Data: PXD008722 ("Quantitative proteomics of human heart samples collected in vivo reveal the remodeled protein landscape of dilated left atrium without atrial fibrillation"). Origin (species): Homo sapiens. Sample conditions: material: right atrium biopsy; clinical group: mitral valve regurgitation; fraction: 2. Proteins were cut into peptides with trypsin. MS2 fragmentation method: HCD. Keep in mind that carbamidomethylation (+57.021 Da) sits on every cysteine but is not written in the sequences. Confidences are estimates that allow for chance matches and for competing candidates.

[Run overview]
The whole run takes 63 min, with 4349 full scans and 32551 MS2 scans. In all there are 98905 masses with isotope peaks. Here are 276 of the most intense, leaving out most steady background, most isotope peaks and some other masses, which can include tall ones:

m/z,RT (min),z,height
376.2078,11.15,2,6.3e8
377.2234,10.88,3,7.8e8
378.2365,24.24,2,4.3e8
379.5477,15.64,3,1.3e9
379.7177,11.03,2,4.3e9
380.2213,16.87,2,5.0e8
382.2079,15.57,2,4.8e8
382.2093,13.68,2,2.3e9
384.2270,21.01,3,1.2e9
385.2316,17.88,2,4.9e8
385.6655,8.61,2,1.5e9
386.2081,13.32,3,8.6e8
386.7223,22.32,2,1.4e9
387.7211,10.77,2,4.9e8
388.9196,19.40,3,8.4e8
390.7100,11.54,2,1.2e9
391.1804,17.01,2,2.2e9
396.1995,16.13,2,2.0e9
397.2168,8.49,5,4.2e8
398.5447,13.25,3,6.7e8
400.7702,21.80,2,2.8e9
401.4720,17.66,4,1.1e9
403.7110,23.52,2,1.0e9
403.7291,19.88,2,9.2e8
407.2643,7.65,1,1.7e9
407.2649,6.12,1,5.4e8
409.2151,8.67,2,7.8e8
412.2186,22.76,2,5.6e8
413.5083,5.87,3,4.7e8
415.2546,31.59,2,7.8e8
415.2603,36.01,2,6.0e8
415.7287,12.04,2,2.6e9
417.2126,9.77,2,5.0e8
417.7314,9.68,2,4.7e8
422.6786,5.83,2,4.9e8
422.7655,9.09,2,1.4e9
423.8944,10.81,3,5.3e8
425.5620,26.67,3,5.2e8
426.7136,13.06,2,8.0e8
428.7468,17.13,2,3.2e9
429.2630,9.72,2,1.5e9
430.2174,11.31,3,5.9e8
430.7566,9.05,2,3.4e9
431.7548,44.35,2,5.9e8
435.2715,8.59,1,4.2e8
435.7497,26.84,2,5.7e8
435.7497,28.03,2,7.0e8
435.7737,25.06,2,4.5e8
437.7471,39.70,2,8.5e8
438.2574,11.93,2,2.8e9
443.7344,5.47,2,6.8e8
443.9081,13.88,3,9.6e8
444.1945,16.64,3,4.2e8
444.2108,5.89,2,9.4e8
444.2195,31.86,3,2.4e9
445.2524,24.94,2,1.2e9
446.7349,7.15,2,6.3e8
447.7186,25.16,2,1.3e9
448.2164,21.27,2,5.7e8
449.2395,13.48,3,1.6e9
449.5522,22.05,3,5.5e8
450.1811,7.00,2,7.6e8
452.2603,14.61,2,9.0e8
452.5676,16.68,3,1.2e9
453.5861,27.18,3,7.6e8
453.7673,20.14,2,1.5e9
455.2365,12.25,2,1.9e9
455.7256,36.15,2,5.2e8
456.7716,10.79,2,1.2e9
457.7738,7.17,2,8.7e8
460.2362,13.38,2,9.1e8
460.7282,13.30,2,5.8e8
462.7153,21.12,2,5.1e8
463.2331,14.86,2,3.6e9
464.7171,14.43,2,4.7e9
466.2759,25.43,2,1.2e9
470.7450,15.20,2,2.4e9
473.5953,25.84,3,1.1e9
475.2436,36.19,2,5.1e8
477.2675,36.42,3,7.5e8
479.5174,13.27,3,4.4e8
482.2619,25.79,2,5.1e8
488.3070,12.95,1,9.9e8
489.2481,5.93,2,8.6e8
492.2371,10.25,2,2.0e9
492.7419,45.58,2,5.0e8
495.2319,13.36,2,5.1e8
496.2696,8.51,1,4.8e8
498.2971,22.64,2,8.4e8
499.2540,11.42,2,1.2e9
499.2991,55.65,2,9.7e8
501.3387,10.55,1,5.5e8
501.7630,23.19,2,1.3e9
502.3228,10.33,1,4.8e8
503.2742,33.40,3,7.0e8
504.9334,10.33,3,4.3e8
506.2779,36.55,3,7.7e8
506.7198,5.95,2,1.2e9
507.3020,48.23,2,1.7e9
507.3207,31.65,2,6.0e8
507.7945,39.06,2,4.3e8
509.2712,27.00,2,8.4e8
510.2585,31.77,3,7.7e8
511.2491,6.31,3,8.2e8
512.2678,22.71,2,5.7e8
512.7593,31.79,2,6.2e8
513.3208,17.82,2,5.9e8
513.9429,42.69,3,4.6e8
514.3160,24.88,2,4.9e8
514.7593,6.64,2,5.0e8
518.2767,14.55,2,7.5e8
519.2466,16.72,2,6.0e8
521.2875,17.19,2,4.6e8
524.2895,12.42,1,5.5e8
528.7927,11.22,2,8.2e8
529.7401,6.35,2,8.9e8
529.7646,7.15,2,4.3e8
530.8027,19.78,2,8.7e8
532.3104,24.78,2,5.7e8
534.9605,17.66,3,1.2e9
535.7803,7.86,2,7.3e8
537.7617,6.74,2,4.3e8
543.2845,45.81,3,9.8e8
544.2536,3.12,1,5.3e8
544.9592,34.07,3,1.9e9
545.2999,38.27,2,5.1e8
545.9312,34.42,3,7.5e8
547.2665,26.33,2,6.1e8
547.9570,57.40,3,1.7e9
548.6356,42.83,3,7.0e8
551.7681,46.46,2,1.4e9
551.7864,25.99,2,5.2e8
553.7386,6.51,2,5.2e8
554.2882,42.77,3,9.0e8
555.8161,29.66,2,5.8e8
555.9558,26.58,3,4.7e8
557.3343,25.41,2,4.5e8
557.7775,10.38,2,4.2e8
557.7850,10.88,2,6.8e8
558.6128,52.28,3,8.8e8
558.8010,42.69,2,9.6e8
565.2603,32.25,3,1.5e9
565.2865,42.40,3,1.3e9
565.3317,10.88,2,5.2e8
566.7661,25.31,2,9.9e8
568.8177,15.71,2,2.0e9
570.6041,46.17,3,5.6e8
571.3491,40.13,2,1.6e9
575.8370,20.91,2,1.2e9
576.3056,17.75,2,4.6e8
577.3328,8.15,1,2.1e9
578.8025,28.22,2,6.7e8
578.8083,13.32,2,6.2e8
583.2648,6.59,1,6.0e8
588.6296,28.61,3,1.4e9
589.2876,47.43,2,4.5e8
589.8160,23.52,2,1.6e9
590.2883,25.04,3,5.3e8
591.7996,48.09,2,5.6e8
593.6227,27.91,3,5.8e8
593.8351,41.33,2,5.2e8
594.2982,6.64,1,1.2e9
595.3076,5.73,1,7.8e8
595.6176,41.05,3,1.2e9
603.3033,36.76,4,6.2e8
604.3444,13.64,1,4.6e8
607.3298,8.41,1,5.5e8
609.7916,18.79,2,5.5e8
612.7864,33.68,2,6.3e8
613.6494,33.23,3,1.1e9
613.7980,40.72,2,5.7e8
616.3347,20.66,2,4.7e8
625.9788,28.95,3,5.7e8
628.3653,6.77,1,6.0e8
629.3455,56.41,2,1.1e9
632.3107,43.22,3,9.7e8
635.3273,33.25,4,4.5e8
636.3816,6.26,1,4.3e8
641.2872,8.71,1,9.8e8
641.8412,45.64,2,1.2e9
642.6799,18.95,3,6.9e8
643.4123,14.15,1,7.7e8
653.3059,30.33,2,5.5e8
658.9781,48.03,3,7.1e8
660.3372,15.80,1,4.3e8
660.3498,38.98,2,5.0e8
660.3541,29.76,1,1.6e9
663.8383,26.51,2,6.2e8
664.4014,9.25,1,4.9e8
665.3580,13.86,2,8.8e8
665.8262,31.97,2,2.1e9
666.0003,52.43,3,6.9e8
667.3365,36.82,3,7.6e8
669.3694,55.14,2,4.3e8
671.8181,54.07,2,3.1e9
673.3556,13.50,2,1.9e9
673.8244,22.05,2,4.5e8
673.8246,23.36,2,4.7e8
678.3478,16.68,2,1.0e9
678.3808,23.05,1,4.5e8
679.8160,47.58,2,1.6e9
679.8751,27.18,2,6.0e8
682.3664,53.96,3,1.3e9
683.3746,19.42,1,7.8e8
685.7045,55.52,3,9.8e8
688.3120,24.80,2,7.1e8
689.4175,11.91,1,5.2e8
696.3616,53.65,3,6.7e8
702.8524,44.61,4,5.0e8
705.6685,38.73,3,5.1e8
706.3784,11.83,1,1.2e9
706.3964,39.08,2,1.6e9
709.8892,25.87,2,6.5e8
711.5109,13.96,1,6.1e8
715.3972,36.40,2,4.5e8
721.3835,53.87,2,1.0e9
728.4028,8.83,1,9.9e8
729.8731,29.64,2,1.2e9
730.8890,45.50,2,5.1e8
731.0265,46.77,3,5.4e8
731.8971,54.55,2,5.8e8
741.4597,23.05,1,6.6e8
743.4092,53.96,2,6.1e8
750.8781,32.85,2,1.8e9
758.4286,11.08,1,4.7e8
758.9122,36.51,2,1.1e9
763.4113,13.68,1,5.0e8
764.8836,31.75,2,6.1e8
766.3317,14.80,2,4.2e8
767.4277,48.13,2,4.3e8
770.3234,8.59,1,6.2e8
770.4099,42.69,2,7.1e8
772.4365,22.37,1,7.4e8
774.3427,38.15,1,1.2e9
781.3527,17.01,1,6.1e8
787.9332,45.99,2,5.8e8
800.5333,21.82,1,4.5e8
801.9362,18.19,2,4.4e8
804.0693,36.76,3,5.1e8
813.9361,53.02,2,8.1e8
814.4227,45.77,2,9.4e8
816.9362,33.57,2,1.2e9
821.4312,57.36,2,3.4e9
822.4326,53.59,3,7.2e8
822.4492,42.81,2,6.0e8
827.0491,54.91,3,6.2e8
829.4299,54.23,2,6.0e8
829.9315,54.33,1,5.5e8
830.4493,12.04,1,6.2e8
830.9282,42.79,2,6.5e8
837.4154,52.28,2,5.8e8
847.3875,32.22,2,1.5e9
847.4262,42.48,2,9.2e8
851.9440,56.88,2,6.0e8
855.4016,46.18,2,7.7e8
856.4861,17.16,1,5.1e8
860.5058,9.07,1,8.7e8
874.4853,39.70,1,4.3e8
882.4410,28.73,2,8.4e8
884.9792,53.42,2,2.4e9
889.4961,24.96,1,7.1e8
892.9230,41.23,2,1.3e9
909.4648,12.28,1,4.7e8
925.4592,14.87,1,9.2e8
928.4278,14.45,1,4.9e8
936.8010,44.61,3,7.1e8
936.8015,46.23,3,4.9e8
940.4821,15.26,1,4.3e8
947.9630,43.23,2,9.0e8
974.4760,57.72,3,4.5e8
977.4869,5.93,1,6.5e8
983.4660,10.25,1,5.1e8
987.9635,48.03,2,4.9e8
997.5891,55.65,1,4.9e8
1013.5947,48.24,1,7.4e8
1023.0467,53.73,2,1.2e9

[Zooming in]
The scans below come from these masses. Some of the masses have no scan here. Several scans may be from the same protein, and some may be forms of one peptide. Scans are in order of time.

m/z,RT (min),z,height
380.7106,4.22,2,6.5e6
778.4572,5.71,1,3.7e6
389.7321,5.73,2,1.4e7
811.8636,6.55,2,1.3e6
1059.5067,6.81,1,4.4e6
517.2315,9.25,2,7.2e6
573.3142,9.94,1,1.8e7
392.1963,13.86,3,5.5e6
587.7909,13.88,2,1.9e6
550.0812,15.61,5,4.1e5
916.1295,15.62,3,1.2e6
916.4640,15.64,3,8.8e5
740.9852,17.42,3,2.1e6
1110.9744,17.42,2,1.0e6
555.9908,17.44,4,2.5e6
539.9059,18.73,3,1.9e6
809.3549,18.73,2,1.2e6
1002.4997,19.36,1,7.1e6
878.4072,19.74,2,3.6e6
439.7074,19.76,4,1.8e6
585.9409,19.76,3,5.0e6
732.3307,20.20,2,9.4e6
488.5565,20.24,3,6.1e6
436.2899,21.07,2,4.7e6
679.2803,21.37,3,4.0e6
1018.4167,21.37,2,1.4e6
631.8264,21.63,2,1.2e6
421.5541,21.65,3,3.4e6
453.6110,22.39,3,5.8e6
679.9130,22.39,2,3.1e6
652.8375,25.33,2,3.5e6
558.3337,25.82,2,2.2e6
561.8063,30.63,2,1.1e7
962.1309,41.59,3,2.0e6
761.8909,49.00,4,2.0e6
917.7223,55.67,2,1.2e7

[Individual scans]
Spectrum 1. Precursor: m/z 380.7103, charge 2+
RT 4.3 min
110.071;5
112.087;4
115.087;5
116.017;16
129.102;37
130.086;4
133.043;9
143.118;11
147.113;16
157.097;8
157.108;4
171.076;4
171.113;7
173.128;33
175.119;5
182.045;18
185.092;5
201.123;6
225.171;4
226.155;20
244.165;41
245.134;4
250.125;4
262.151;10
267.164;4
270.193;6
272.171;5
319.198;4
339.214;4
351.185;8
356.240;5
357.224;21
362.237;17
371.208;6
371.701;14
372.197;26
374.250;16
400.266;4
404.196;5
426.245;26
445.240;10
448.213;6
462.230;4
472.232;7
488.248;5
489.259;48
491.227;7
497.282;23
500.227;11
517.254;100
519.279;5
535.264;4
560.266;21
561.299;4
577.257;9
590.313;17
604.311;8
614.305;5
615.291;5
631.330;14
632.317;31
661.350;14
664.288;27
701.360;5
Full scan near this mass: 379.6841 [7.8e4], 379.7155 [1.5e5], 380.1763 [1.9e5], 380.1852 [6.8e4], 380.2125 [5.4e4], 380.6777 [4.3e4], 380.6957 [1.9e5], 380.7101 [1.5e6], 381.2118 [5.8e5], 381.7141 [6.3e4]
Fragment matches:
mz,ion
147.113,y1 +K
244.165,y2 +P
661.350,y6
157.097,b2 +VG
517.254,b5 +RM[Oxidation]G
614.305,b6 +P
130.086,y1-NH3
226.155,y2-H2O
500.227,b5-NH3
250.125,b5-H2O 2+
129.102,a2
489.259,a5
371.701,parent-H2O 2+
372.197,parent-NH3 2+
112.087,imm R-NH3
Candidate sequences:
  VGRM[Oxidation]GPK (prob. 0.85)
From: Collectin-10 (COLEC10, Q9Y6Z7)

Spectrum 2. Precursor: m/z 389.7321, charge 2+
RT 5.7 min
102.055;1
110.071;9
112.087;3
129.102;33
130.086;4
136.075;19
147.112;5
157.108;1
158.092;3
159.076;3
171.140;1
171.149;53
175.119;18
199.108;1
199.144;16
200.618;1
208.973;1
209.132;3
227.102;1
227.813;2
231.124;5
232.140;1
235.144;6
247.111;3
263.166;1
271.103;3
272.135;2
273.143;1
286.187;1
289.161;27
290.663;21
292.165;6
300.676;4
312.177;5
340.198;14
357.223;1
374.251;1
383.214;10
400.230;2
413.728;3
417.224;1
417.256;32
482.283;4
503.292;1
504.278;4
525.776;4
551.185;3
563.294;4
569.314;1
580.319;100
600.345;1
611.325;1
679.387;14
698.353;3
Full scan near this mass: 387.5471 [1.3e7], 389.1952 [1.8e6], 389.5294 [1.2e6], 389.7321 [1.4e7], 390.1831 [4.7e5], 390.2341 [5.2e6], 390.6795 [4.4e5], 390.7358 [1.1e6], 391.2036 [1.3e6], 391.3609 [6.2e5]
Fragment matches:
mz,ion
175.119,y1 +R
232.140,y2 +G
289.161,y3 +G
417.256,y4 +K
209.132,y4 2+
580.319,y5 +Y
290.663,y5 2+
679.387,y6 +V
340.198,y6 2+
199.144,b2 +VV
157.108,y1-H2O
158.092,y1-NH3
272.135,y3-NH3
400.230,y4-NH3
200.618,y4-NH3 2+
563.294,y5-NH3
171.149,a2
292.165,int YK
112.087,imm R-NH3
136.075,imm Y
Candidate sequences:
  VVYKGGR (prob. 0.99)
From: Collagen alpha-3(VI) chain (COL6A3, P12111)

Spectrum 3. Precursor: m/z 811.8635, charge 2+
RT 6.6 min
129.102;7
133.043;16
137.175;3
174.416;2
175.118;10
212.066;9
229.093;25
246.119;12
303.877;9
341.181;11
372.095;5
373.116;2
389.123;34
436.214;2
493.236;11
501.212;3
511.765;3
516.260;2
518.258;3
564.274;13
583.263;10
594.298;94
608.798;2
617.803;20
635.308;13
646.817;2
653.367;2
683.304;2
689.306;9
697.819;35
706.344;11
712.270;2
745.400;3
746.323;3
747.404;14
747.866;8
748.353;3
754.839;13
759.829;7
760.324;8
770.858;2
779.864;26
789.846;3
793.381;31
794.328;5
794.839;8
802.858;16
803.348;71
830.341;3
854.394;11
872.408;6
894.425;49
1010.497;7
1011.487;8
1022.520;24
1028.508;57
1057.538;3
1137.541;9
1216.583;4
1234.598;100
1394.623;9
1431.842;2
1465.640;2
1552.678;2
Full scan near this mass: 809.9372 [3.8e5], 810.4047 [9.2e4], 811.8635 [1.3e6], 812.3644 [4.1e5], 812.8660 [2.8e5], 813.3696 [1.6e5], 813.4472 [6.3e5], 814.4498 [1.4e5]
Fragment matches:
mz,ion
175.118,y1 +R
436.214,y4 +SSS
493.236,y5 +G
564.274,y6 +A
635.308,y7 +A
706.344,y8 +A
793.381,y9 +S
894.425,y10 +T
1022.520,y11 +K
511.765,y11 2+
1137.541,y12 +D
1234.598,y13 +P
617.803,y13 2+
1394.623,y14 +C
697.819,y14 2+
754.839,y15 2+ +N
229.093,b2 +NN
389.123,b3 +C
830.341,b7
1216.583,y13-H2O
608.798,y13-H2O 2+
689.306,y14-NH3 2+
746.323,y15-NH3 2+
212.066,b2-NH3
372.095,b3-NH3
712.270,b6-NH3
802.858,parent-H2O 2+
803.348,parent-NH3 2+
341.181,int PDK
373.116,int CPD
501.212,int CPDK
133.043,imm C(cam)
Candidate sequences:
  NNCPDKTSAAAGSSSR (prob. 0.99)
From: E3 ubiquitin-protein ligase HECTD1 (HECTD1, Q9ULT8)

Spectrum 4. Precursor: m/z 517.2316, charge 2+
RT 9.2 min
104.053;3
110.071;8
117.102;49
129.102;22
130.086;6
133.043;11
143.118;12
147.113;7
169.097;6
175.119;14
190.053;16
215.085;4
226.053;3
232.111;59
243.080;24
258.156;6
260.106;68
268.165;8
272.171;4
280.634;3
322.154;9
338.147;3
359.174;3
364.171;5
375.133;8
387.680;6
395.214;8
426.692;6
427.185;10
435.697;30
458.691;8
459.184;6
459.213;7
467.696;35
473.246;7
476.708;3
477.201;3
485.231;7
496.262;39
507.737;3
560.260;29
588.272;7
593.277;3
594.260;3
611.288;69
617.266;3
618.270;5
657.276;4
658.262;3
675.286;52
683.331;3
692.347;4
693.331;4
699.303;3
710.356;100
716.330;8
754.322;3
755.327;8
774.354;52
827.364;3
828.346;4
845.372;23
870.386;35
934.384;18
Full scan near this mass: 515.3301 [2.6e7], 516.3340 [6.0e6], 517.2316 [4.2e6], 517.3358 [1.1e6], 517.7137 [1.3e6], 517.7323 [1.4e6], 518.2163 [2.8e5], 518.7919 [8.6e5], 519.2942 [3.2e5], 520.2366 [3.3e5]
Fragment matches:
mz,ion
175.119,y1 +R
322.154,y2 +M[Oxidation]
459.213,y3 +H
560.260,y4 +T
280.634,y4 2+
675.286,y5 +D
338.147,y5 2+
774.354,y6 +V
387.680,y6 2+
934.384,y7 +C
467.696,y7 2+
260.106,b2 +VC
359.174,b3 +V
258.156,y2-CH4SO
395.214,y3-CH4SO
496.262,y4-CH4SO
611.288,y5-CH4SO
657.276,y5-H2O
658.262,y5-NH3
710.356,y6-CH4SO
870.386,y7-CH4SO
435.697,y7-CH4SO 2+
458.691,y7-H2O 2+
459.184,y7-NH3 2+
232.111,a2
485.231,parent-CH4SO 2+
375.133,int CVD
104.053,imm M
110.071,imm H
133.043,imm C(cam)
Candidate sequences:
  VCVDTHM[Oxidation]R (prob. 0.99)
From: Fibrillin-1 (FBN1, P35555) (or a close relative)

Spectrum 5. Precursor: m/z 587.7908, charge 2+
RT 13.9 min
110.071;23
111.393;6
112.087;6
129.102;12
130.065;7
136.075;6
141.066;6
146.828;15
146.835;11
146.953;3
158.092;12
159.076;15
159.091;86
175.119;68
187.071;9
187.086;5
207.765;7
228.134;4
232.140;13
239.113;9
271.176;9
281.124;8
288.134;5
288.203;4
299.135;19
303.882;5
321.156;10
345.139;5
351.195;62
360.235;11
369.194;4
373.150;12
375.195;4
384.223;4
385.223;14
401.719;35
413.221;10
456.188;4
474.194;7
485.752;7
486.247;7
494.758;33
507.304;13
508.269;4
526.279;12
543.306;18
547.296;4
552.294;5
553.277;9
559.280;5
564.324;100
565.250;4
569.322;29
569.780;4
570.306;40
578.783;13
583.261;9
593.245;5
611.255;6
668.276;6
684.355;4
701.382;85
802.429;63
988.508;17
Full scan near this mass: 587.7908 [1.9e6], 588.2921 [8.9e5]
Fragment matches:
mz,ion
175.119,y1 +R
232.140,y2 +G
360.235,y3 +K
507.304,y4 +F
564.324,y5 +G
701.382,y6 +H
351.195,y6 2+
802.429,y7 +T
401.719,y7 2+
988.508,y8 +W
494.758,y8 2+
559.280,y9 2+ +E
187.071,b2 +GE
373.150,b3 +W
474.194,b4 +T
611.255,b5 +H
668.276,b6 +G
158.092,y1-NH3
547.296,y5-NH3
684.355,y6-NH3
485.752,y8-H2O 2+
486.247,y8-NH3 2+
456.188,b4-H2O
593.245,b5-H2O
159.076,a2
583.261,a5
578.783,parent-H2O 2+
239.113,int TH
288.134,int WT
110.071,imm H
112.087,imm R-NH3
159.091,imm W
Candidate sequences:
  GEWTHGFKGR (prob. 0.99)
From: Junctophilin-2 (JPH2, Q9BR39) (or a close relative)

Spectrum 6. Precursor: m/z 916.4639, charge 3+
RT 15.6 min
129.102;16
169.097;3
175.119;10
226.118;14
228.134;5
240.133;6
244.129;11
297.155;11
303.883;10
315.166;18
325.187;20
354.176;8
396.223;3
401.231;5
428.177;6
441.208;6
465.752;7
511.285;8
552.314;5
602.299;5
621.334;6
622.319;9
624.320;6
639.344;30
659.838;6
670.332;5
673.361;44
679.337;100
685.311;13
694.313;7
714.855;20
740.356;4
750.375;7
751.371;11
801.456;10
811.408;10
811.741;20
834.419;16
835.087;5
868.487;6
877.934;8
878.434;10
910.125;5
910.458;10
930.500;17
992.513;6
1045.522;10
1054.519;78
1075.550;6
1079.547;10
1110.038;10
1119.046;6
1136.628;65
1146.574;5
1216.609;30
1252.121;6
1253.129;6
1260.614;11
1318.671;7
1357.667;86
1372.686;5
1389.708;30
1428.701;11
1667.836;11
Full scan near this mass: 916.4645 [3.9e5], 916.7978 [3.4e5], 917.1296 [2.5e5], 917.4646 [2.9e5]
Fragment matches:
mz,ion
175.119,y1 +R
673.361,y6
801.456,y7 +K
401.231,y7 2+
930.500,y8 +E
465.752,y8 2+
1045.522,y9 +D
1146.574,y10 +T
602.299,y11 2+ +G
1260.614,y12 +G
1357.667,y13 +P
679.337,y13 2+
1428.701,y14 +A
714.855,y14 2+
750.375,y15 2+ +A
1667.836,y17 +PA
834.419,y17 2+
877.934,y18 2+ +S
1054.519,y21 2+ +PQQ
1216.609,y24 2+ +PVQ
811.408,y24 3+
1252.121,y25 2+ +A
835.087,y25 3+
244.129,b2 +DK
315.166,b3 +A
511.285,b5 +PV
639.344,b6 +Q
992.513,b9 +PQQ
1079.547,b10 +S
624.320,b12 2+ +PA
1318.671,b13 +A
659.838,b13 2+
1389.708,b14 +A
670.332,y13-H2O 2+
1110.038,y22-NH3 2+
226.118,b2-H2O
297.155,b3-H2O
621.334,b6-H2O
622.319,b6-NH3
1372.686,b14-NH3
910.125,parent-H2O 3+
910.458,parent-NH3 3+
169.097,int AP
228.134,int VQ
240.133,int PAA
325.187,int PVQ
354.176,int QPQ
396.223,int APVQ
428.177,int PGGTD
441.208,int PQQS
811.741,y24 3+ 13C
878.434,y18 2+ 13C
Candidate sequences:
  DKAPVQPQQSPAAAPGGTDEKPSGKER selected as M+1 (prob. 0.99)
From: 26S proteasome non-ATPase regulatory subunit 2 (PSMD2, Q13200)

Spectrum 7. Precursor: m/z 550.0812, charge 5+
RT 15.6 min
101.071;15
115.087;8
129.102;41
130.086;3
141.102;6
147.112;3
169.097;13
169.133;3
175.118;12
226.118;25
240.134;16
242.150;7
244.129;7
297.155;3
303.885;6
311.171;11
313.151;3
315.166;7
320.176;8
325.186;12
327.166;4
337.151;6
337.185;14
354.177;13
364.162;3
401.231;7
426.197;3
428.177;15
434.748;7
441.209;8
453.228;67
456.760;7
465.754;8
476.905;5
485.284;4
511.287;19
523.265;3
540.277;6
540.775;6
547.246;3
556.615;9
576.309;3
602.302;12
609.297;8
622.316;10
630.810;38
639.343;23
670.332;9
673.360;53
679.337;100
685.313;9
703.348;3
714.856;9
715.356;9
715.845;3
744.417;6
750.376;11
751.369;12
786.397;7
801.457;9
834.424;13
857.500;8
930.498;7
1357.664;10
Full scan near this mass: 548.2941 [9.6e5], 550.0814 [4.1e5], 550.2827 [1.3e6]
Fragment matches:
mz,ion
175.118,y1 +R
576.309,y5
673.360,y6 +P
337.185,y6 2+
801.457,y7 +K
401.231,y7 2+
930.498,y8 +E
465.754,y8 2+
523.265,y9 2+ +D
602.302,y11 2+ +GT
630.810,y12 2+ +G
1357.664,y13 +P
679.337,y13 2+
453.228,y13 3+
714.856,y14 2+ +A
476.905,y14 3+
750.376,y15 2+ +A
834.424,y17 2+ +PA
556.615,y17 3+
703.348,y21 3+
244.129,b2 +DK
315.166,b3 +A
511.287,b5 +PV
639.343,b6 +Q
320.176,b6 2+
540.277,b10 2+
670.332,y13-H2O 2+
226.118,b2-H2O
297.155,b3-H2O
622.316,b6-NH3
311.171,b6-H2O 2+
141.102,int AP-CO
169.097,int AP
240.134,int PAA
313.151,int QSP
325.186,int PVQ
327.166,int SPAA
354.177,int QPQ
428.177,int PGGTD
441.209,int PQQS
609.297,int PQQSPA
101.071,imm Q
540.775,b10 2+ 13C
715.356,y14 2+ 13C
Candidate sequences:
  DKAPVQPQQSPAAAPGGTDEKPSGKER (prob. 0.99)
From: 26S proteasome non-ATPase regulatory subunit 2 (PSMD2, Q13200)

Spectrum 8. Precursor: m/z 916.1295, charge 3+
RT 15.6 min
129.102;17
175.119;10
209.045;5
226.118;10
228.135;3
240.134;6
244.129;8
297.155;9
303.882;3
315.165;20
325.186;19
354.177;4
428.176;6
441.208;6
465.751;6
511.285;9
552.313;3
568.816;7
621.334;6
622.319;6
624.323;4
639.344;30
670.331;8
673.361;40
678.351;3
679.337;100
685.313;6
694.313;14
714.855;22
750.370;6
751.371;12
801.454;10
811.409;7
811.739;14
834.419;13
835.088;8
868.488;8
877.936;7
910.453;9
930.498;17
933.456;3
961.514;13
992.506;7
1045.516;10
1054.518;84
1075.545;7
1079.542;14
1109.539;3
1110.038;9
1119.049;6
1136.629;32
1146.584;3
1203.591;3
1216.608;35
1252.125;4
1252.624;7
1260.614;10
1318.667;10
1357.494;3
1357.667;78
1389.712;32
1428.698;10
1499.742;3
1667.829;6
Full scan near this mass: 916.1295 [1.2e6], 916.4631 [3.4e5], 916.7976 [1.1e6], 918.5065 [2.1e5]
Same neutral mass as scan 7, at another charge and at about the same time. The peaks in common include scan 7's y7, y8, y8 2+, y13, y13 2+, y14 2+, y15 2+ and y17 2+.
Fragment matches:
mz,ion
175.119,y1 +R
673.361,y6
801.454,y7 +K
930.498,y8 +E
465.751,y8 2+
1045.516,y9 +D
1203.591,y11 +GT
1260.614,y12 +G
1357.667,y13 +P
679.337,y13 2+
1428.698,y14 +A
714.855,y14 2+
1499.742,y15 +A
750.370,y15 2+
1667.829,y17 +PA
834.419,y17 2+
877.936,y18 2+ +S
1054.518,y21 2+ +PQQ
1216.608,y24 2+ +PVQ
811.409,y24 3+
1252.125,y25 2+ +A
835.088,y25 3+
244.129,b2 +DK
315.165,b3 +A
511.285,b5 +PV
639.344,b6 +Q
992.506,b9 +PQQ
1079.542,b10 +S
624.323,b12 2+ +PA
1318.667,b13 +A
1389.712,b14 +A
670.331,y13-H2O 2+
933.456,y19-NH3 2+
1109.539,y22-H2O 2+
1110.038,y22-NH3 2+
226.118,b2-H2O
297.155,b3-H2O
621.334,b6-H2O
622.319,b6-NH3
910.453,parent-NH3 3+
228.135,int VQ
240.134,int PAA
325.186,int PVQ
354.177,int QPQ
428.176,int PGGTD
441.208,int PQQS
678.351,int PVQPQQ
811.739,y24 3+ 13C
1252.624,y25 2+ 13C
Candidate sequences:
  DKAPVQPQQSPAAAPGGTDEKPSGKER (prob. 0.99)
From: 26S proteasome non-ATPase regulatory subunit 2 (PSMD2, Q13200)

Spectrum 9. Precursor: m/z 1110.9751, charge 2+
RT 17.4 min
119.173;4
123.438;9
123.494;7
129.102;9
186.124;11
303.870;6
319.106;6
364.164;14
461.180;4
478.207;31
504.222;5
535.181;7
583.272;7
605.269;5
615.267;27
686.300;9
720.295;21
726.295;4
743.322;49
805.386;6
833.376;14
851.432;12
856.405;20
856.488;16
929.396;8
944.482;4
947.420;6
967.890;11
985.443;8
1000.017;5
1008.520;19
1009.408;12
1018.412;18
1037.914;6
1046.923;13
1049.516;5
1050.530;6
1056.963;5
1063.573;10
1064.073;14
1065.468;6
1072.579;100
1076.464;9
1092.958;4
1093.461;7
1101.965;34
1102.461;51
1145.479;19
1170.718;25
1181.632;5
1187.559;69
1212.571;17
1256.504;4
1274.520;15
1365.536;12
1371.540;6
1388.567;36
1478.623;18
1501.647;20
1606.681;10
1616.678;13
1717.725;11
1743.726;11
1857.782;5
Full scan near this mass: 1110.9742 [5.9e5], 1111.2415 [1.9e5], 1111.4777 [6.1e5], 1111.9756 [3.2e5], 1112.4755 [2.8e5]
Fragment matches:
mz,ion
364.164,y3 +CGK
478.207,y4 +N
615.267,y5 +H
686.300,y6 +A
743.322,y7 +G
856.405,y8 +I
985.443,y9 +E
1145.479,y10 +C
1274.520,y11 +E
1388.567,y12 +N
1501.647,y13 +I
1616.678,y14 +D
1717.725,y15 +T
967.890,y17 2+ +GC
1018.412,y18 2+ +T
186.124,b2 +GK
504.222,b5 +TGC
605.269,b6 +T
720.295,b7 +D
833.376,b8 +I
947.420,b9 +N
1076.464,b10 +E
1365.536,b12 +CE
1478.623,b13 +I
1606.681,b15 +GA
1743.726,b16 +H
1857.782,b17 +N
929.396,b17 2+
1009.408,b18 2+ +C
1037.914,b19 2+ +G
129.102,y1-H2O
461.180,y4-NH3
726.295,y7-NH3
1256.504,y11-H2O
1371.540,y12-NH3
805.386,a8
1101.965,parent-H2O 2+
1102.461,parent-NH3 2+
319.106,int TGC
Candidate sequences:
  GKTGCTDINECEIGAHNCGK (prob. 0.99)
From: Fibrillin-1 (FBN1, P35555)

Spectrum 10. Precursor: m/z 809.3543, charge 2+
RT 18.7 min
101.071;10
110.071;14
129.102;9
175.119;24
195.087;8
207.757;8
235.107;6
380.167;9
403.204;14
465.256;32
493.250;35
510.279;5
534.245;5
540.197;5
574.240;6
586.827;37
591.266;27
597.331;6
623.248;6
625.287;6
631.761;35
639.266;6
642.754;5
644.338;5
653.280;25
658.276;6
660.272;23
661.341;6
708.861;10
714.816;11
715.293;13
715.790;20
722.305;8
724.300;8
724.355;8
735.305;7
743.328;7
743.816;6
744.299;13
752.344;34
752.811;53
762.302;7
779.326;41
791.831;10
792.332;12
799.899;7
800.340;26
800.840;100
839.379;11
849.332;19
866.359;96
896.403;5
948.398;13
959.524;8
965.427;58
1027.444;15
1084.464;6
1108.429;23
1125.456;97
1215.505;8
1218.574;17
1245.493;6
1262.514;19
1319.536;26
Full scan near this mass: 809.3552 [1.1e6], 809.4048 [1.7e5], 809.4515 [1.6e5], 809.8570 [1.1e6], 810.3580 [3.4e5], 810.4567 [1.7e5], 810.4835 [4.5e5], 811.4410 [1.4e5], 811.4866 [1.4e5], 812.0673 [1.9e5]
Fragment matches:
mz,ion
403.204,y4
534.245,y5 +M
591.266,y6 +G
722.305,y7 +M
779.326,y8 +G
866.359,y9 +S
965.427,y10 +V
1125.456,y11 +C
1262.514,y12 +H
631.761,y12 2+
1319.536,y13 +G
660.272,y13 2+
724.300,y14 2+ +Q
752.811,y15 2+ +G
493.250,b5
653.280,b6 +C
752.344,b7 +V
839.379,b8 +S
896.403,b9 +G
1027.444,b10 +M
1084.464,b11 +G
1215.505,b12 +M
714.816,b14 2+ +GR
743.328,b15 2+ +G
574.240,y6-NH3
762.302,y8-NH3
849.332,y9-NH3
948.398,y10-NH3
1108.429,y11-NH3
1245.493,y12-NH3
623.248,y12-NH3 2+
715.293,y14-H2O 2+
715.790,y14-NH3 2+
744.299,y15-NH3 2+
465.256,a5
625.287,a6
724.355,a7
800.840,parent-NH3 2+
195.087,int GH
380.167,int GQGH
101.071,imm Q
110.071,imm H
Candidate sequences:
  IGQGHCVSGMGMGRGN (prob. 0.99)
From: Fibrillin-1 (FBN1, P35555)

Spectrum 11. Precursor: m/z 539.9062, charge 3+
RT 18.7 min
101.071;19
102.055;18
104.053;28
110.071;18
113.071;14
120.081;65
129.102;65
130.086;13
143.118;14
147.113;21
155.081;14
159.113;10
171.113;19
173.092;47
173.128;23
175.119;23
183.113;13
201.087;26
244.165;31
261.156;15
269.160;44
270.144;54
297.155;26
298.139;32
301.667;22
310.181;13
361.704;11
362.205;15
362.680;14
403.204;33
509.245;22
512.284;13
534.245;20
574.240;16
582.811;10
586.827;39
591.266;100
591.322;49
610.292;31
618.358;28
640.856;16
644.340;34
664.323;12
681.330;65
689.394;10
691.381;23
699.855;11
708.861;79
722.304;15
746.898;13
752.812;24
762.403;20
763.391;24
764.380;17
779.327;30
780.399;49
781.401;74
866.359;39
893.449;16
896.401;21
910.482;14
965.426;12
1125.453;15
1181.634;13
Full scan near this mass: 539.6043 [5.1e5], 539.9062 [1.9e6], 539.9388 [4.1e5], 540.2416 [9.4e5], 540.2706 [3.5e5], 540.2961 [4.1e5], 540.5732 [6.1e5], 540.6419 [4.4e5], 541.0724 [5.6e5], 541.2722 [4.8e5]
Same neutral mass as scan 10, in a different charge state and at about the same time. Shared peaks include scan 10's y5, y6, y7, y8, y9, y10, y11 and y15 2+.
Fragment matches:
mz,ion
403.204,y4
534.245,y5 +M
591.266,y6 +G
722.304,y7 +M
779.327,y8 +G
866.359,y9 +S
965.426,y10 +V
1125.453,y11 +C
752.812,y15 2+
171.113,b2 +IG
896.401,b9
574.240,y6-NH3
143.118,a2
101.071,imm Q
104.053,imm M
110.071,imm H
Candidate sequences:
  IGQGHCVSGMGMGRGN (prob. 0.99)
From: Fibrillin-1 (FBN1, P35555)

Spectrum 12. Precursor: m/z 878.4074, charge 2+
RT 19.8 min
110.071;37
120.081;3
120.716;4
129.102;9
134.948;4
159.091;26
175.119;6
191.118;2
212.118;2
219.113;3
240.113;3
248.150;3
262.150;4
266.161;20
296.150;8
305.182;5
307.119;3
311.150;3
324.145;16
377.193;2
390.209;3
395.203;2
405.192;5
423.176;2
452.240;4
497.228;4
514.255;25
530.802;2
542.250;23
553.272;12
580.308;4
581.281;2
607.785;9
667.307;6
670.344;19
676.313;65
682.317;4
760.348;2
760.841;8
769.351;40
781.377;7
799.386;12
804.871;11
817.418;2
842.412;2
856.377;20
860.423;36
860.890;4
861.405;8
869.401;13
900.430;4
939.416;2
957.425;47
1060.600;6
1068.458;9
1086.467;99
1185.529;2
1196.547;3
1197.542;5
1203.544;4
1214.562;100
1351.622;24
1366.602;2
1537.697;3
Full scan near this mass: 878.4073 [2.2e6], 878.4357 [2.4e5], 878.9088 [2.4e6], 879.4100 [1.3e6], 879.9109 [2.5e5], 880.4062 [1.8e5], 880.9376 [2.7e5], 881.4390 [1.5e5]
Fragment matches:
mz,ion
175.119,y1 +R
262.150,y2 +S
390.209,y3 +Q
553.272,y4 +Y
682.317,y5 +E
769.351,y6 +S
856.377,y7 +S
957.425,y8 +T
1086.467,y9 +E
1214.562,y10 +K
607.785,y10 2+
1351.622,y11 +H
676.313,y11 2+
1537.697,y12 +W
804.871,y13 2+ +A
219.113,b2 +FA
405.192,b3 +W
542.250,b4 +H
670.344,b5 +K
799.386,b6 +E
900.430,b7 +T
1203.544,b10 +SSE
1366.602,b11 +Y
939.416,y8-H2O
1068.458,y9-H2O
1196.547,y10-H2O
1197.542,y10-NH3
667.307,y11-H2O 2+
760.348,y12-H2O 2+
760.841,y12-NH3 2+
781.377,b6-H2O
1185.529,b10-H2O
191.118,a2
377.193,a3
514.255,a4
869.401,parent-H2O 2+
266.161,int HK
296.150,int WH-CO
324.145,int WH
395.203,int HKE
452.240,int WHK
581.281,int WHKE
110.071,imm H
120.081,imm F
159.091,imm W
Candidate sequences:
  FAWHKETSSEYQSR (prob. 0.99)
From: Histamine N-methyltransferase (HNMT, P50135)

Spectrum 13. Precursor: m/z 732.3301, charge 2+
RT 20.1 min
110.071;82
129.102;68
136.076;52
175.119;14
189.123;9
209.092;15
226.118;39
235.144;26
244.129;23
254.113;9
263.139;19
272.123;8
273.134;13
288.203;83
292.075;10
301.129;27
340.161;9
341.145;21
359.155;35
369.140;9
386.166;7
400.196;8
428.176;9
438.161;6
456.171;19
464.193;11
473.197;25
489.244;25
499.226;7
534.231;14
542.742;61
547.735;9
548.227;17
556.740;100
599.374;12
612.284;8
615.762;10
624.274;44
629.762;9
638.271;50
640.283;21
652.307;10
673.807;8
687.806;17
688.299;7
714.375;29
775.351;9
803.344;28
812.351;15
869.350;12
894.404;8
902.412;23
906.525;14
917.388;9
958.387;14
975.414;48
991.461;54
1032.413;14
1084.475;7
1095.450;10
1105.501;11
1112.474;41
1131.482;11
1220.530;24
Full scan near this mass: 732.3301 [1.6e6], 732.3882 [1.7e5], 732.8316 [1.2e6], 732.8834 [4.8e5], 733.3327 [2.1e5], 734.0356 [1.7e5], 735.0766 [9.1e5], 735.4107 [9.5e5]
Fragment matches:
mz,ion
189.123,y2 +VA
489.244,y4 +HY
652.307,y5 +Y
894.404,y7 +NQ
991.461,y8 +P
1105.501,y9 +N
1220.530,y10 +D
244.129,b2 +DK
359.155,b3 +D
473.197,b4 +N
812.351,b7 +PNQ
975.414,b8 +Y
1112.474,b9 +H
556.740,b9 2+
638.271,b10 2+ +Y
687.806,b11 2+ +V
226.118,b2-H2O
341.145,b3-H2O
456.171,b4-NH3
958.387,b8-NH3
1095.450,b9-NH3
547.735,b9-H2O 2+
548.227,b9-NH3 2+
629.762,b10-NH3 2+
1084.475,a9
235.144,int YV-CO
263.139,int YV
273.134,int YH-CO
301.129,int YH
340.161,int PNQ
400.196,int HYV
464.193,int YHY
640.283,int PNQYH
803.344,int PNQYHY
110.071,imm H
136.076,imm Y
Candidate sequences:
  DKDNPNQYHYVA (prob. 0.99)
From: Cullin-4A (CUL4A, Q13619)

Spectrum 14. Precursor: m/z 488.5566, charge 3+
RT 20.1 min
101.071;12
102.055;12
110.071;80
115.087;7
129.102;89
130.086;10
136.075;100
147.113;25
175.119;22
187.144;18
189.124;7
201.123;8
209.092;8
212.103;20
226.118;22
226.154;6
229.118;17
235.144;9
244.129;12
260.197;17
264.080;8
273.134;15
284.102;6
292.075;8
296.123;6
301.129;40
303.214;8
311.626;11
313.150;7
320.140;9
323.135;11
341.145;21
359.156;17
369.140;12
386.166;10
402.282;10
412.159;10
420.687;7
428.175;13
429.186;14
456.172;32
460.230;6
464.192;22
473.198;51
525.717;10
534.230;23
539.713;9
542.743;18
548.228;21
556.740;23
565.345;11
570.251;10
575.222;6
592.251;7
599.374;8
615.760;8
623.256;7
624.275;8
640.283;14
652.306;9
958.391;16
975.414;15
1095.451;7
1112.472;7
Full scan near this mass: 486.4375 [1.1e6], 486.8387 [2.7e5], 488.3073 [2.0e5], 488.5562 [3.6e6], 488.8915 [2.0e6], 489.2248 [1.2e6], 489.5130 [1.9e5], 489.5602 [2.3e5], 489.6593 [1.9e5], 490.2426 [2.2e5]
The same neutral mass as scan 13, at another charge and at about the same time. Shared peaks include scan 13's b2, b3, b4, b8, b9, b9 2+, y2 and y5.
Fragment matches:
mz,ion
189.124,y2 +VA
652.306,y5 +YHY
244.129,b2 +DK
359.156,b3 +D
473.198,b4 +N
570.251,b5 +P
975.414,b8 +NQY
1112.472,b9 +H
556.740,b9 2+
226.118,b2-H2O
341.145,b3-H2O
456.172,b4-NH3
958.391,b8-NH3
1095.451,b9-NH3
548.228,b9-NH3 2+
212.103,int NP
273.134,int YH-CO
301.129,int YH
429.186,int QYH
464.192,int YHY
592.251,int QYHY
640.283,int PNQYH
101.071,imm Q
110.071,imm H
136.075,imm Y
Candidate sequences:
  DKDNPNQYHYVA (prob. 0.99)
From: Cullin-4A (CUL4A, Q13619)

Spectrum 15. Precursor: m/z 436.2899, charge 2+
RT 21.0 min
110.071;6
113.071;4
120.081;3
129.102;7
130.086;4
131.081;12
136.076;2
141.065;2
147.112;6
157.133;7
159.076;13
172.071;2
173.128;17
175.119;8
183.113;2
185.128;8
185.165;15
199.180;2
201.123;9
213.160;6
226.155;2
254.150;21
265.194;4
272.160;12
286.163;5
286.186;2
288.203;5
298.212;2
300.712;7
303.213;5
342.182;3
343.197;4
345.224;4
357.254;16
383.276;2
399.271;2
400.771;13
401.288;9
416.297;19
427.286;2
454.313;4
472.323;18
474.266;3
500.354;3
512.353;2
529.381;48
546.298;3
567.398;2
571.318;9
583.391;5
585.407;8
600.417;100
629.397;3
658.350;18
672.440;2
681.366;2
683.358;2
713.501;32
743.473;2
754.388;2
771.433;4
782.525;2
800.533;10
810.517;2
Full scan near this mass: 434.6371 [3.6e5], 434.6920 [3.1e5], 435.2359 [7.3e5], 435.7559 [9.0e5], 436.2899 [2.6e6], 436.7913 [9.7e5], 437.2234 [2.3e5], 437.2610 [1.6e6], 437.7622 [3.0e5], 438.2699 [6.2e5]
Fragment matches:
mz,ion
147.112,y1 +K
303.213,y2 +R
416.297,y3 +I
529.381,y4 +L
265.194,y4 2+
600.417,y5 +A
300.712,y5 2+
713.501,y6 +L
357.254,y6 2+
800.533,y7 +S
400.771,y7 2+
159.076,b2 +AS
272.160,b3 +L
343.197,b4 +A
129.102,y1-H2O
130.086,y1-NH3
286.186,y2-NH3
399.271,y3-NH3
512.353,y4-NH3
583.391,y5-NH3
782.525,y7-H2O
141.065,b2-H2O
254.150,b3-H2O
131.081,a2
427.286,parent-H2O 2+
157.133,int LA-CO
173.128,int SL-CO
183.113,int SL-H2O
185.128,int LA
201.123,int SL
298.212,int LAL
383.276,int LIR
454.313,int ALIR
Candidate sequences:
  ASLALIRK (prob. 0.99)
From: E3 ubiquitin-protein ligase HECTD1 (HECTD1, Q9ULT8)

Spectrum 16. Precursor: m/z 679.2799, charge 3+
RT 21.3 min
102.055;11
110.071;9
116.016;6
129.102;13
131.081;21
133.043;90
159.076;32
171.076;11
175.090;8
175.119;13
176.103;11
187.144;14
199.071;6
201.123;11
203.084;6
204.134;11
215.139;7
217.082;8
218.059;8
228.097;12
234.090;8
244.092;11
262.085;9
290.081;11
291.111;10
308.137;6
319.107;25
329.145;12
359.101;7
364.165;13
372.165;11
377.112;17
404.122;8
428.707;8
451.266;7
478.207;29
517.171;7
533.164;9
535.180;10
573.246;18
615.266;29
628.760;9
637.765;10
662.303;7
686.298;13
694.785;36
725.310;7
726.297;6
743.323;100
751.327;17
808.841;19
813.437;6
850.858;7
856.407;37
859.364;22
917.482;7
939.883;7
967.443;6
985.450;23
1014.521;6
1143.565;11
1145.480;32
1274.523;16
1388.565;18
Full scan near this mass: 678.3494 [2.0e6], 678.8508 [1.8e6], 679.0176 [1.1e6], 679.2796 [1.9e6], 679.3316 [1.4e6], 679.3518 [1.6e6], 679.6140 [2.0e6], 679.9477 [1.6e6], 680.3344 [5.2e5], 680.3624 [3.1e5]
Relative to scan 9, this peptide measures about 185.12 Da lighter. The peaks in common include scan 9's y5, y6, y7, y8, y9, y10, y11 and y12. Moved by the same mass: that scan's b5 to 319.107 (b3 here), b7 to 535.180 (b5 here).
Fragment matches:
mz,ion
204.134,y2 +GK
364.165,y3 +C
478.207,y4 +N
615.266,y5 +H
308.137,y5 2+
686.298,y6 +A
743.323,y7 +G
372.165,y7 2+
856.407,y8 +I
428.707,y8 2+
985.450,y9 +E
1145.480,y10 +C
573.246,y10 2+
1274.523,y11 +E
637.765,y11 2+
1388.565,y12 +N
694.785,y12 2+
751.327,y13 2+ +I
808.841,y14 2+ +D
859.364,y15 2+ +T
159.076,b2 +TG
319.107,b3 +C
535.180,b5 +TD
129.102,y1-H2O
726.297,y7-NH3
967.443,y9-H2O
628.760,y11-H2O 2+
850.858,y15-NH3 2+
517.171,b5-H2O
131.081,a2
291.111,a3
199.071,int TD-H2O
217.082,int TD
218.059,int GC
234.090,int CT-CO
244.092,int NE
262.085,int CT
290.081,int EC
359.101,int CTD-H2O
377.112,int CTD
404.122,int NEC
533.164,int NECE
102.055,imm E
110.071,imm H
133.043,imm C(cam)
Candidate sequences:
  TGCTDINECEIGAHNCGK (prob. 0.99)
From: Fibrillin-1 (FBN1, P35555)

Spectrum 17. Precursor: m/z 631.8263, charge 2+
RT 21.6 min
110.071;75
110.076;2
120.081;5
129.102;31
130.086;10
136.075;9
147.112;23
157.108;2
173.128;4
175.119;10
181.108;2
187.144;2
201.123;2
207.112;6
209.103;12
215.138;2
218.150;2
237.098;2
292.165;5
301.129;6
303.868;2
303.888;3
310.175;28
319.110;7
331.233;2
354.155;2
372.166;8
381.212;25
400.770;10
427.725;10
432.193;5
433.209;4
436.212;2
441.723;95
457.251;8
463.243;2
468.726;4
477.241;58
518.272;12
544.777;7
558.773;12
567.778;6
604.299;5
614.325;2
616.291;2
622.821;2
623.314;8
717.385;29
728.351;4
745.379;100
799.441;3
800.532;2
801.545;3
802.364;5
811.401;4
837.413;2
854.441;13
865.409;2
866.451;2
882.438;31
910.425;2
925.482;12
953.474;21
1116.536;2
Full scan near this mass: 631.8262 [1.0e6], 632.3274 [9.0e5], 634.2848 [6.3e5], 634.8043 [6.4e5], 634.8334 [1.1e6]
Fragment matches:
mz,ion
147.112,y1 +K
310.175,y2 +Y
381.212,y3 +A
518.272,y4 +H
799.441,y7 +PAI
745.379,b6
882.438,b7 +H
441.723,b7 2+
953.474,b8 +A
477.241,b8 2+
1116.536,b9 +Y
558.773,b9 2+
129.102,y1-H2O
130.086,y1-NH3
292.165,y2-H2O
614.325,y5-NH3
728.351,b6-NH3
865.409,b7-NH3
433.209,b7-NH3 2+
468.726,b8-NH3 2+
436.212,a3
717.385,a6
854.441,a7
925.482,a8
622.821,parent-H2O 2+
623.314,parent-NH3 2+
181.108,int HA-CO
209.103,int HA
372.166,int HAY
110.071,imm H
120.081,imm F
136.075,imm Y
Candidate sequences:
  RCFPAIHAYK (prob. 0.99)
From: Choline transporter-like protein 2 (SLC44A2, Q8IWA5)

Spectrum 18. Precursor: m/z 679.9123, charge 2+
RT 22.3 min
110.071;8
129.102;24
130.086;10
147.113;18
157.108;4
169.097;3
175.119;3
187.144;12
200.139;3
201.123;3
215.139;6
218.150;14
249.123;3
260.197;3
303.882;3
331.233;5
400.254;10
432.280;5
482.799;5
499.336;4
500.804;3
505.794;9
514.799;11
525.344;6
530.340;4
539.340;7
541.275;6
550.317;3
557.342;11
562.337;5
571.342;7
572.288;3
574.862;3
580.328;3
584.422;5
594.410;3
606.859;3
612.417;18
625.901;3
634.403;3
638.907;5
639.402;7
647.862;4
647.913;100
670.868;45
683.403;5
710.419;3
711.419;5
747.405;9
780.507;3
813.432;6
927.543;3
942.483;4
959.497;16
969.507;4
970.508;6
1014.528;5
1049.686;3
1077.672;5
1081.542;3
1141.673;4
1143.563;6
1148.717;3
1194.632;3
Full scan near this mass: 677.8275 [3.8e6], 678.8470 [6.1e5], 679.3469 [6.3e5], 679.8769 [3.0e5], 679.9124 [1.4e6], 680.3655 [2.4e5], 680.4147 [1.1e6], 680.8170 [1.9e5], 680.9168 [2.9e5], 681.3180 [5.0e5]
Fragment matches:
mz,ion
147.113,y1 +K
218.150,y2 +A
331.233,y3 +I
432.280,y4 +T
747.405,y7 +PAM[Oxidation]
499.336,b4
612.417,b5 +I
780.507,b7 +PA
927.543,b8 +M[Oxidation]
514.799,b9 2+ +T
1141.673,b10 +I
571.342,b10 2+
606.859,b11 2+ +A
129.102,y1-H2O
130.086,y1-NH3
200.139,y2-H2O
201.123,y2-NH3
683.403,y7-CH4SO
594.410,b5-H2O
505.794,b9-H2O 2+
1077.672,b10-CH4SO
562.337,b10-H2O 2+
1148.717,b11-CH4SO
584.422,a5
647.913,parent-CH4SO 2+
Candidate sequences:
  RTLKIPAM[Oxidation]TIAK (prob. 0.99)
From: 60 kDa heat shock protein, mitochondrial (HSPD1, P10809)

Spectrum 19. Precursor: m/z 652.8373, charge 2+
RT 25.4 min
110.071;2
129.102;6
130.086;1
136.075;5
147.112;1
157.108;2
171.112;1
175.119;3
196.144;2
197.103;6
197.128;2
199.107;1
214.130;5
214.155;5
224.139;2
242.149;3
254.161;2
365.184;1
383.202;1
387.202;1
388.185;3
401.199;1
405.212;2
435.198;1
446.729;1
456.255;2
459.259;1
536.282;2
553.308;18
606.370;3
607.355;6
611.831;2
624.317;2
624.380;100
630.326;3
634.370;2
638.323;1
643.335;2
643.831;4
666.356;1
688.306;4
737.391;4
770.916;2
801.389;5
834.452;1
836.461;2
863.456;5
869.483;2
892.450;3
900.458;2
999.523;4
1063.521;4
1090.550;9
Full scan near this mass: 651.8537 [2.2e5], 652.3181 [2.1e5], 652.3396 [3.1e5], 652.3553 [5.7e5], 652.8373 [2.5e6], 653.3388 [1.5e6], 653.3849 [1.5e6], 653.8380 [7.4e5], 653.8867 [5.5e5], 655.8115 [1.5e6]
Fragment matches:
mz,ion
147.112,y1 +K
365.184,y3 +AM[Oxidation]
688.306,y6 +GHE
801.389,y7 +L
401.199,y7 2+
900.458,y8 +V
1063.521,y9 +Y
242.149,b2 +QL
405.212,b3 +Y
129.102,y1-H2O
130.086,y1-NH3
737.391,y7-CH4SO
836.461,y8-CH4SO
999.523,y9-CH4SO
224.139,b2-H2O
387.202,b3-H2O
388.185,b3-NH3
214.155,a2
643.831,parent-H2O 2+
110.071,imm H
136.075,imm Y
Candidate sequences:
  QLYVLGHEAM[Oxidation]K (prob. 0.99)
From: Ubiquitin-like modifier-activating enzyme 1 (UBA1, P22314)

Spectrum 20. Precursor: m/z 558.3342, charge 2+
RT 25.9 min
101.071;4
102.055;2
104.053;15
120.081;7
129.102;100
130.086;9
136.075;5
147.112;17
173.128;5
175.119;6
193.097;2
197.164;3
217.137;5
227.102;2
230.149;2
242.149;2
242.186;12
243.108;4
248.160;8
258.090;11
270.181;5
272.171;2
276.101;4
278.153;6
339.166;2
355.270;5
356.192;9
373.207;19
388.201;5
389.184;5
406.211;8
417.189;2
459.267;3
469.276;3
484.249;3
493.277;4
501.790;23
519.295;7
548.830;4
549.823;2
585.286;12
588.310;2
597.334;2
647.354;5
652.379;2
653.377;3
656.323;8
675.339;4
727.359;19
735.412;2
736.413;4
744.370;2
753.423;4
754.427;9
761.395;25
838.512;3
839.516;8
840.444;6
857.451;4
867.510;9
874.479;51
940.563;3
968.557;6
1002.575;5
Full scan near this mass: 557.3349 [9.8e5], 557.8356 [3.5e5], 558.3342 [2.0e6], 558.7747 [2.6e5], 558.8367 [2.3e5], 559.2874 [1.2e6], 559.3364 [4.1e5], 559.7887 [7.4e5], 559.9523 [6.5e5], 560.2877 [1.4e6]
Fragment matches:
mz,ion
147.112,y1 +K
278.153,y2 +M
406.211,y3 +Q
519.295,y4 +I
647.354,y5 +Q
761.395,y6 +N
874.479,y7 +I
1002.575,y8 +K
501.790,y8 2+
242.186,b2 +IK
355.270,b3 +I
838.512,b7
129.102,y1-H2O
130.086,y1-NH3
388.201,y3-H2O
389.184,y3-NH3
744.370,y6-NH3
857.451,y7-NH3
493.277,y8-NH3 2+
549.823,parent-NH3 2+
356.192,int INQ
469.276,int INQI
484.249,int NQIQ
101.071,imm Q
104.053,imm M
Candidate sequences:
  IKINQIQMK (prob. 0.99)
From: Cullin-4A (CUL4A, Q13619) (or a close relative)

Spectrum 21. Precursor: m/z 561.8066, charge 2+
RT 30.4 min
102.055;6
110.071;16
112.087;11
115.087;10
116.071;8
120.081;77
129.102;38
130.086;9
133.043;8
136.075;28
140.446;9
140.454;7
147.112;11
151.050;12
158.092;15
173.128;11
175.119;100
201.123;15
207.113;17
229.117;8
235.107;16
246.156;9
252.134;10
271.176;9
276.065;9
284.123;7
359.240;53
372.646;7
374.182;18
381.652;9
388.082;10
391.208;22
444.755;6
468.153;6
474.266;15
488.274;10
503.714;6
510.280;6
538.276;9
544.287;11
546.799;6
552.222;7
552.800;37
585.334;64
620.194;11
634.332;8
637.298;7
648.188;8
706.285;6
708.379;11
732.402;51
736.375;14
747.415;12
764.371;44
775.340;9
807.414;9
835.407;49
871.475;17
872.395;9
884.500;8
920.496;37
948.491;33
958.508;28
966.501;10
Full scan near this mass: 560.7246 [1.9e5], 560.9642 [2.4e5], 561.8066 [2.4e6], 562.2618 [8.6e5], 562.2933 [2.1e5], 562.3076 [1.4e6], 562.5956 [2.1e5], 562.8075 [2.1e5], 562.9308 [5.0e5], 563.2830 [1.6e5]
Fragment matches:
mz,ion
175.119,y1 +R
359.240,y3 +AL
585.334,y5 +PE
732.402,y6 +F
444.755,y7 2+ +R
235.107,b2 +FS
391.208,b3 +R
538.276,b4 +F
764.371,b6 +PE
835.407,b7 +A
948.491,b8 +L
158.092,y1-NH3
271.176,y2-NH3
871.475,y7-NH3
958.508,y8-NH3
374.182,b3-NH3
207.113,a2
510.280,a4
736.375,a6
807.414,a7
920.496,a8
552.800,parent-H2O 2+
102.055,imm E
112.087,imm R-NH3
120.081,imm F
Candidate sequences:
  FSRFPEALR (prob. 0.99)
From: 26S proteasome non-ATPase regulatory subunit 2 (PSMD2, Q13200)

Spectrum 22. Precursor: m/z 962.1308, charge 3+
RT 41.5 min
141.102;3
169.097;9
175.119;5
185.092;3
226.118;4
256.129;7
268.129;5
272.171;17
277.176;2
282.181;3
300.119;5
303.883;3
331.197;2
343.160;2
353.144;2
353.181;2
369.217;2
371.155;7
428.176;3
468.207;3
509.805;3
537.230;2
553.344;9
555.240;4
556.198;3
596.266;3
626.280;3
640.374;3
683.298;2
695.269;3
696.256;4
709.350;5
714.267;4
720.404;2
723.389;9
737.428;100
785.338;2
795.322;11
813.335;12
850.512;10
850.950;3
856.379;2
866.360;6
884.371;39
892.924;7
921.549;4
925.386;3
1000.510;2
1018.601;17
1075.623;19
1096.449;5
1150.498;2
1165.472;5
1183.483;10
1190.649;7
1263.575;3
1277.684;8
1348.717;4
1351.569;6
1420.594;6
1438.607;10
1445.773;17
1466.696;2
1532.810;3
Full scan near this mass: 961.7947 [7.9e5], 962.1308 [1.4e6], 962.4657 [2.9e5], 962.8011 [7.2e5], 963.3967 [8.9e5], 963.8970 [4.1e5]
Fragment matches:
mz,ion
175.119,y1 +R
272.171,y2 +P
553.344,y5 +PAI
277.176,y5 2+
640.374,y6 +S
737.428,y7 +P
369.217,y7 2+
850.512,y8 +L
921.549,y9 +A
1018.601,y10 +P
509.805,y10 2+
1075.623,y11 +G
1190.649,y12 +D
1277.684,y13 +S
1348.717,y14 +A
1445.773,y15 +P
723.389,y15 2+
1532.810,y16 +S
850.950,y18 2+ +PA
1000.510,y21 2+ +PDS
556.198,b5
714.267,b7 +GT
813.335,b8 +V
884.371,b9 +A
1096.449,b11 +PD
1183.483,b12 +S
1351.569,b14 +PA
1438.607,b15 +S
720.404,y7-NH3
696.256,b7-H2O
795.322,b8-H2O
866.360,b9-H2O
1165.472,b12-H2O
1420.594,b15-H2O
785.338,a8
856.379,a9
141.102,int AP-CO
169.097,int AP
185.092,int SP
226.118,int GPA
256.129,int SPA
282.181,int PAL
300.119,int PDS
343.160,int SPAS
353.181,int PASP
371.155,int APDS
428.176,int PASDG
468.207,int PDSPA
555.240,int PDSPAS
Candidate sequences:
  SEHSN[Deamidated]GTVAPDSPASPASDGPALPSPAIPR selected as M+1 (prob. 0.90)
From: Junctophilin-2 (JPH2, Q9BR39)

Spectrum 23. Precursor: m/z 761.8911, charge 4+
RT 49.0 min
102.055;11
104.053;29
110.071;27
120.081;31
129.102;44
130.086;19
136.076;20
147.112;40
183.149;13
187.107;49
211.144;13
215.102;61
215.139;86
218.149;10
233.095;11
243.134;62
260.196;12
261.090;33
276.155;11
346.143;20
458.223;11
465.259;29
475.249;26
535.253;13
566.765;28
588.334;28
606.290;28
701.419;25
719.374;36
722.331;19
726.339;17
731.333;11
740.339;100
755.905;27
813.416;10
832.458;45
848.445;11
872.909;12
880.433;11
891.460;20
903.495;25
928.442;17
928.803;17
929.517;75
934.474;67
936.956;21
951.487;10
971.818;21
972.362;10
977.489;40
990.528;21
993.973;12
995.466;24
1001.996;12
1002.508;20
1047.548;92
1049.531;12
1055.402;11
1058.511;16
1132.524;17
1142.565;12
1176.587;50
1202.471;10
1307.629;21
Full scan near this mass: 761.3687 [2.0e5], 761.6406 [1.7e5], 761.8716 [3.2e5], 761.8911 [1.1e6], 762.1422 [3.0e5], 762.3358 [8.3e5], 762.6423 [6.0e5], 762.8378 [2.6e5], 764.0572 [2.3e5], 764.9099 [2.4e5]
Fragment matches:
mz,ion
147.112,y1 +K
276.155,y2 +E
535.253,y4 +CV
606.290,y5 +A
719.374,y6 +I
832.458,y7 +L
929.517,y8 +P
465.259,y8 2+
755.905,y13 2+
813.416,y14 2+ +D
951.487,y16 2+ +YL
848.445,y22 3+
891.460,y23 3+ +E
934.474,y24 3+ +E
977.489,y25 3+ +E
243.134,b2 +LE
928.442,b8
1142.565,b10 +IT
993.973,b17 2+
129.102,y1-H2O
130.086,y1-NH3
215.139,a2
183.149,int PL-CO
211.144,int PL
102.055,imm E
110.071,imm H
136.076,imm Y
Candidate sequences:
  LEEEGDRVITYLDHSTQKPLIACVEK selected as M+1 (prob. 0.99)
From: Cullin-4A (CUL4A, Q13619)

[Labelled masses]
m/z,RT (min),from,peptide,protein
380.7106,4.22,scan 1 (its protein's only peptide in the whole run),VGRM[Oxidation]GPK,COLEC10 (rests on one peptide)
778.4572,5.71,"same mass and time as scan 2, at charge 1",VVYKGGR,COL6A3
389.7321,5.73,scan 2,VVYKGGR,COL6A3
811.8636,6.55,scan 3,NNCPDKTSAAAGSSSR,HECTD1
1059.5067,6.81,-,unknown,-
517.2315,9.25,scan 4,VCVDTHM[Oxidation]R,FBN1 (or a close relative)
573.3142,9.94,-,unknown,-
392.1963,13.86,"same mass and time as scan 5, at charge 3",GEWTHGFKGR,JPH2 (or a close relative)
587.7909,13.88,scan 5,GEWTHGFKGR,JPH2 (or a close relative)
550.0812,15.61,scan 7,DKAPVQPQQSPAAAPGGTDEKPSGKER,PSMD2
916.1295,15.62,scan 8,DKAPVQPQQSPAAAPGGTDEKPSGKER,PSMD2
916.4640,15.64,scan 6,DKAPVQPQQSPAAAPGGTDEKPSGKER selected as M+1,PSMD2
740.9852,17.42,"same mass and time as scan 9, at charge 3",GKTGCTDINECEIGAHNCGK,FBN1
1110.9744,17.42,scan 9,GKTGCTDINECEIGAHNCGK,FBN1
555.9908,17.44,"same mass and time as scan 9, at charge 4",GKTGCTDINECEIGAHNCGK,FBN1
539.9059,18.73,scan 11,IGQGHCVSGMGMGRGN,FBN1
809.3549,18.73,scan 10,IGQGHCVSGMGMGRGN,FBN1
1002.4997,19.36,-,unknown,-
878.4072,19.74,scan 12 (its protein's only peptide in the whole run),FAWHKETSSEYQSR,HNMT (rests on one peptide)
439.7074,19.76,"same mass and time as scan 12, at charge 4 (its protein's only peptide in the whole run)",FAWHKETSSEYQSR,HNMT (rests on one peptide)
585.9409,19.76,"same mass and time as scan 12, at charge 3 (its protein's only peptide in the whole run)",FAWHKETSSEYQSR,HNMT (rests on one peptide)
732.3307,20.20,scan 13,DKDNPNQYHYVA,CUL4A
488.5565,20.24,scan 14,DKDNPNQYHYVA,CUL4A
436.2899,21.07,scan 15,ASLALIRK,HECTD1
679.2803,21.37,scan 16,TGCTDINECEIGAHNCGK,FBN1
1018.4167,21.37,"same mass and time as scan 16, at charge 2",TGCTDINECEIGAHNCGK,FBN1
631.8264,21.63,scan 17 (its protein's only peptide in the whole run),RCFPAIHAYK,SLC44A2 (rests on one peptide)
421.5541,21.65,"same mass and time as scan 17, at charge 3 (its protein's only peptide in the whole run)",RCFPAIHAYK,SLC44A2 (rests on one peptide)
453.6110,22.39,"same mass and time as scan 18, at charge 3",RTLKIPAM[Oxidation]TIAK,HSPD1
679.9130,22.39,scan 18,RTLKIPAM[Oxidation]TIAK,HSPD1
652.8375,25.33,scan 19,QLYVLGHEAM[Oxidation]K,UBA1
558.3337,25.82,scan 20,IKINQIQMK,CUL4A (or a close relative)
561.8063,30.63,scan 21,FSRFPEALR,PSMD2
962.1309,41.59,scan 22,SEHSN[Deamidated]GTVAPDSPASPASDGPALPSPAIPR selected as M+1,JPH2
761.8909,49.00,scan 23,LEEEGDRVITYLDHSTQKPLIACVEK selected as M+1,CUL4A
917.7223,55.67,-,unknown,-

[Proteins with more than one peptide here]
- Scans 3 and 15: 2 peptides of E3 ubiquitin-protein ligase HECTD1 (HECTD1, Q9ULT8). These scans cover residues 543-550 and 1366-1381 of its 2610 residues.
- Scans 4, 9, 10, 11 and 16: 4 peptides of Fibrillin-1 (FBN1, P35555). These scans cover residues 651-658, 1316-1335 and 2681-2696 of its 2871 residues. 1 of the peptides could also come from a close relative.
- Scans 5 and 22: 2 peptides of Junctophilin-2 (JPH2, Q9BR39). These scans cover residues 84-93 and 168-197 of its 696 residues. 1 of the peptides could also come from a close relative.
- Scans 6, 7, 8 and 21: 2 peptides of 26S proteasome non-ATPase regulatory subunit 2 (PSMD2, Q13200). These scans cover residues 7-33 and 259-267 of its 908 residues.
- Scans 13, 14, 20 and 23: 3 peptides of Cullin-4A (CUL4A, Q13619). These scans cover residues 267-292, 667-675 and 748-759 of its 759 residues. 1 of the peptides could also come from a close relative.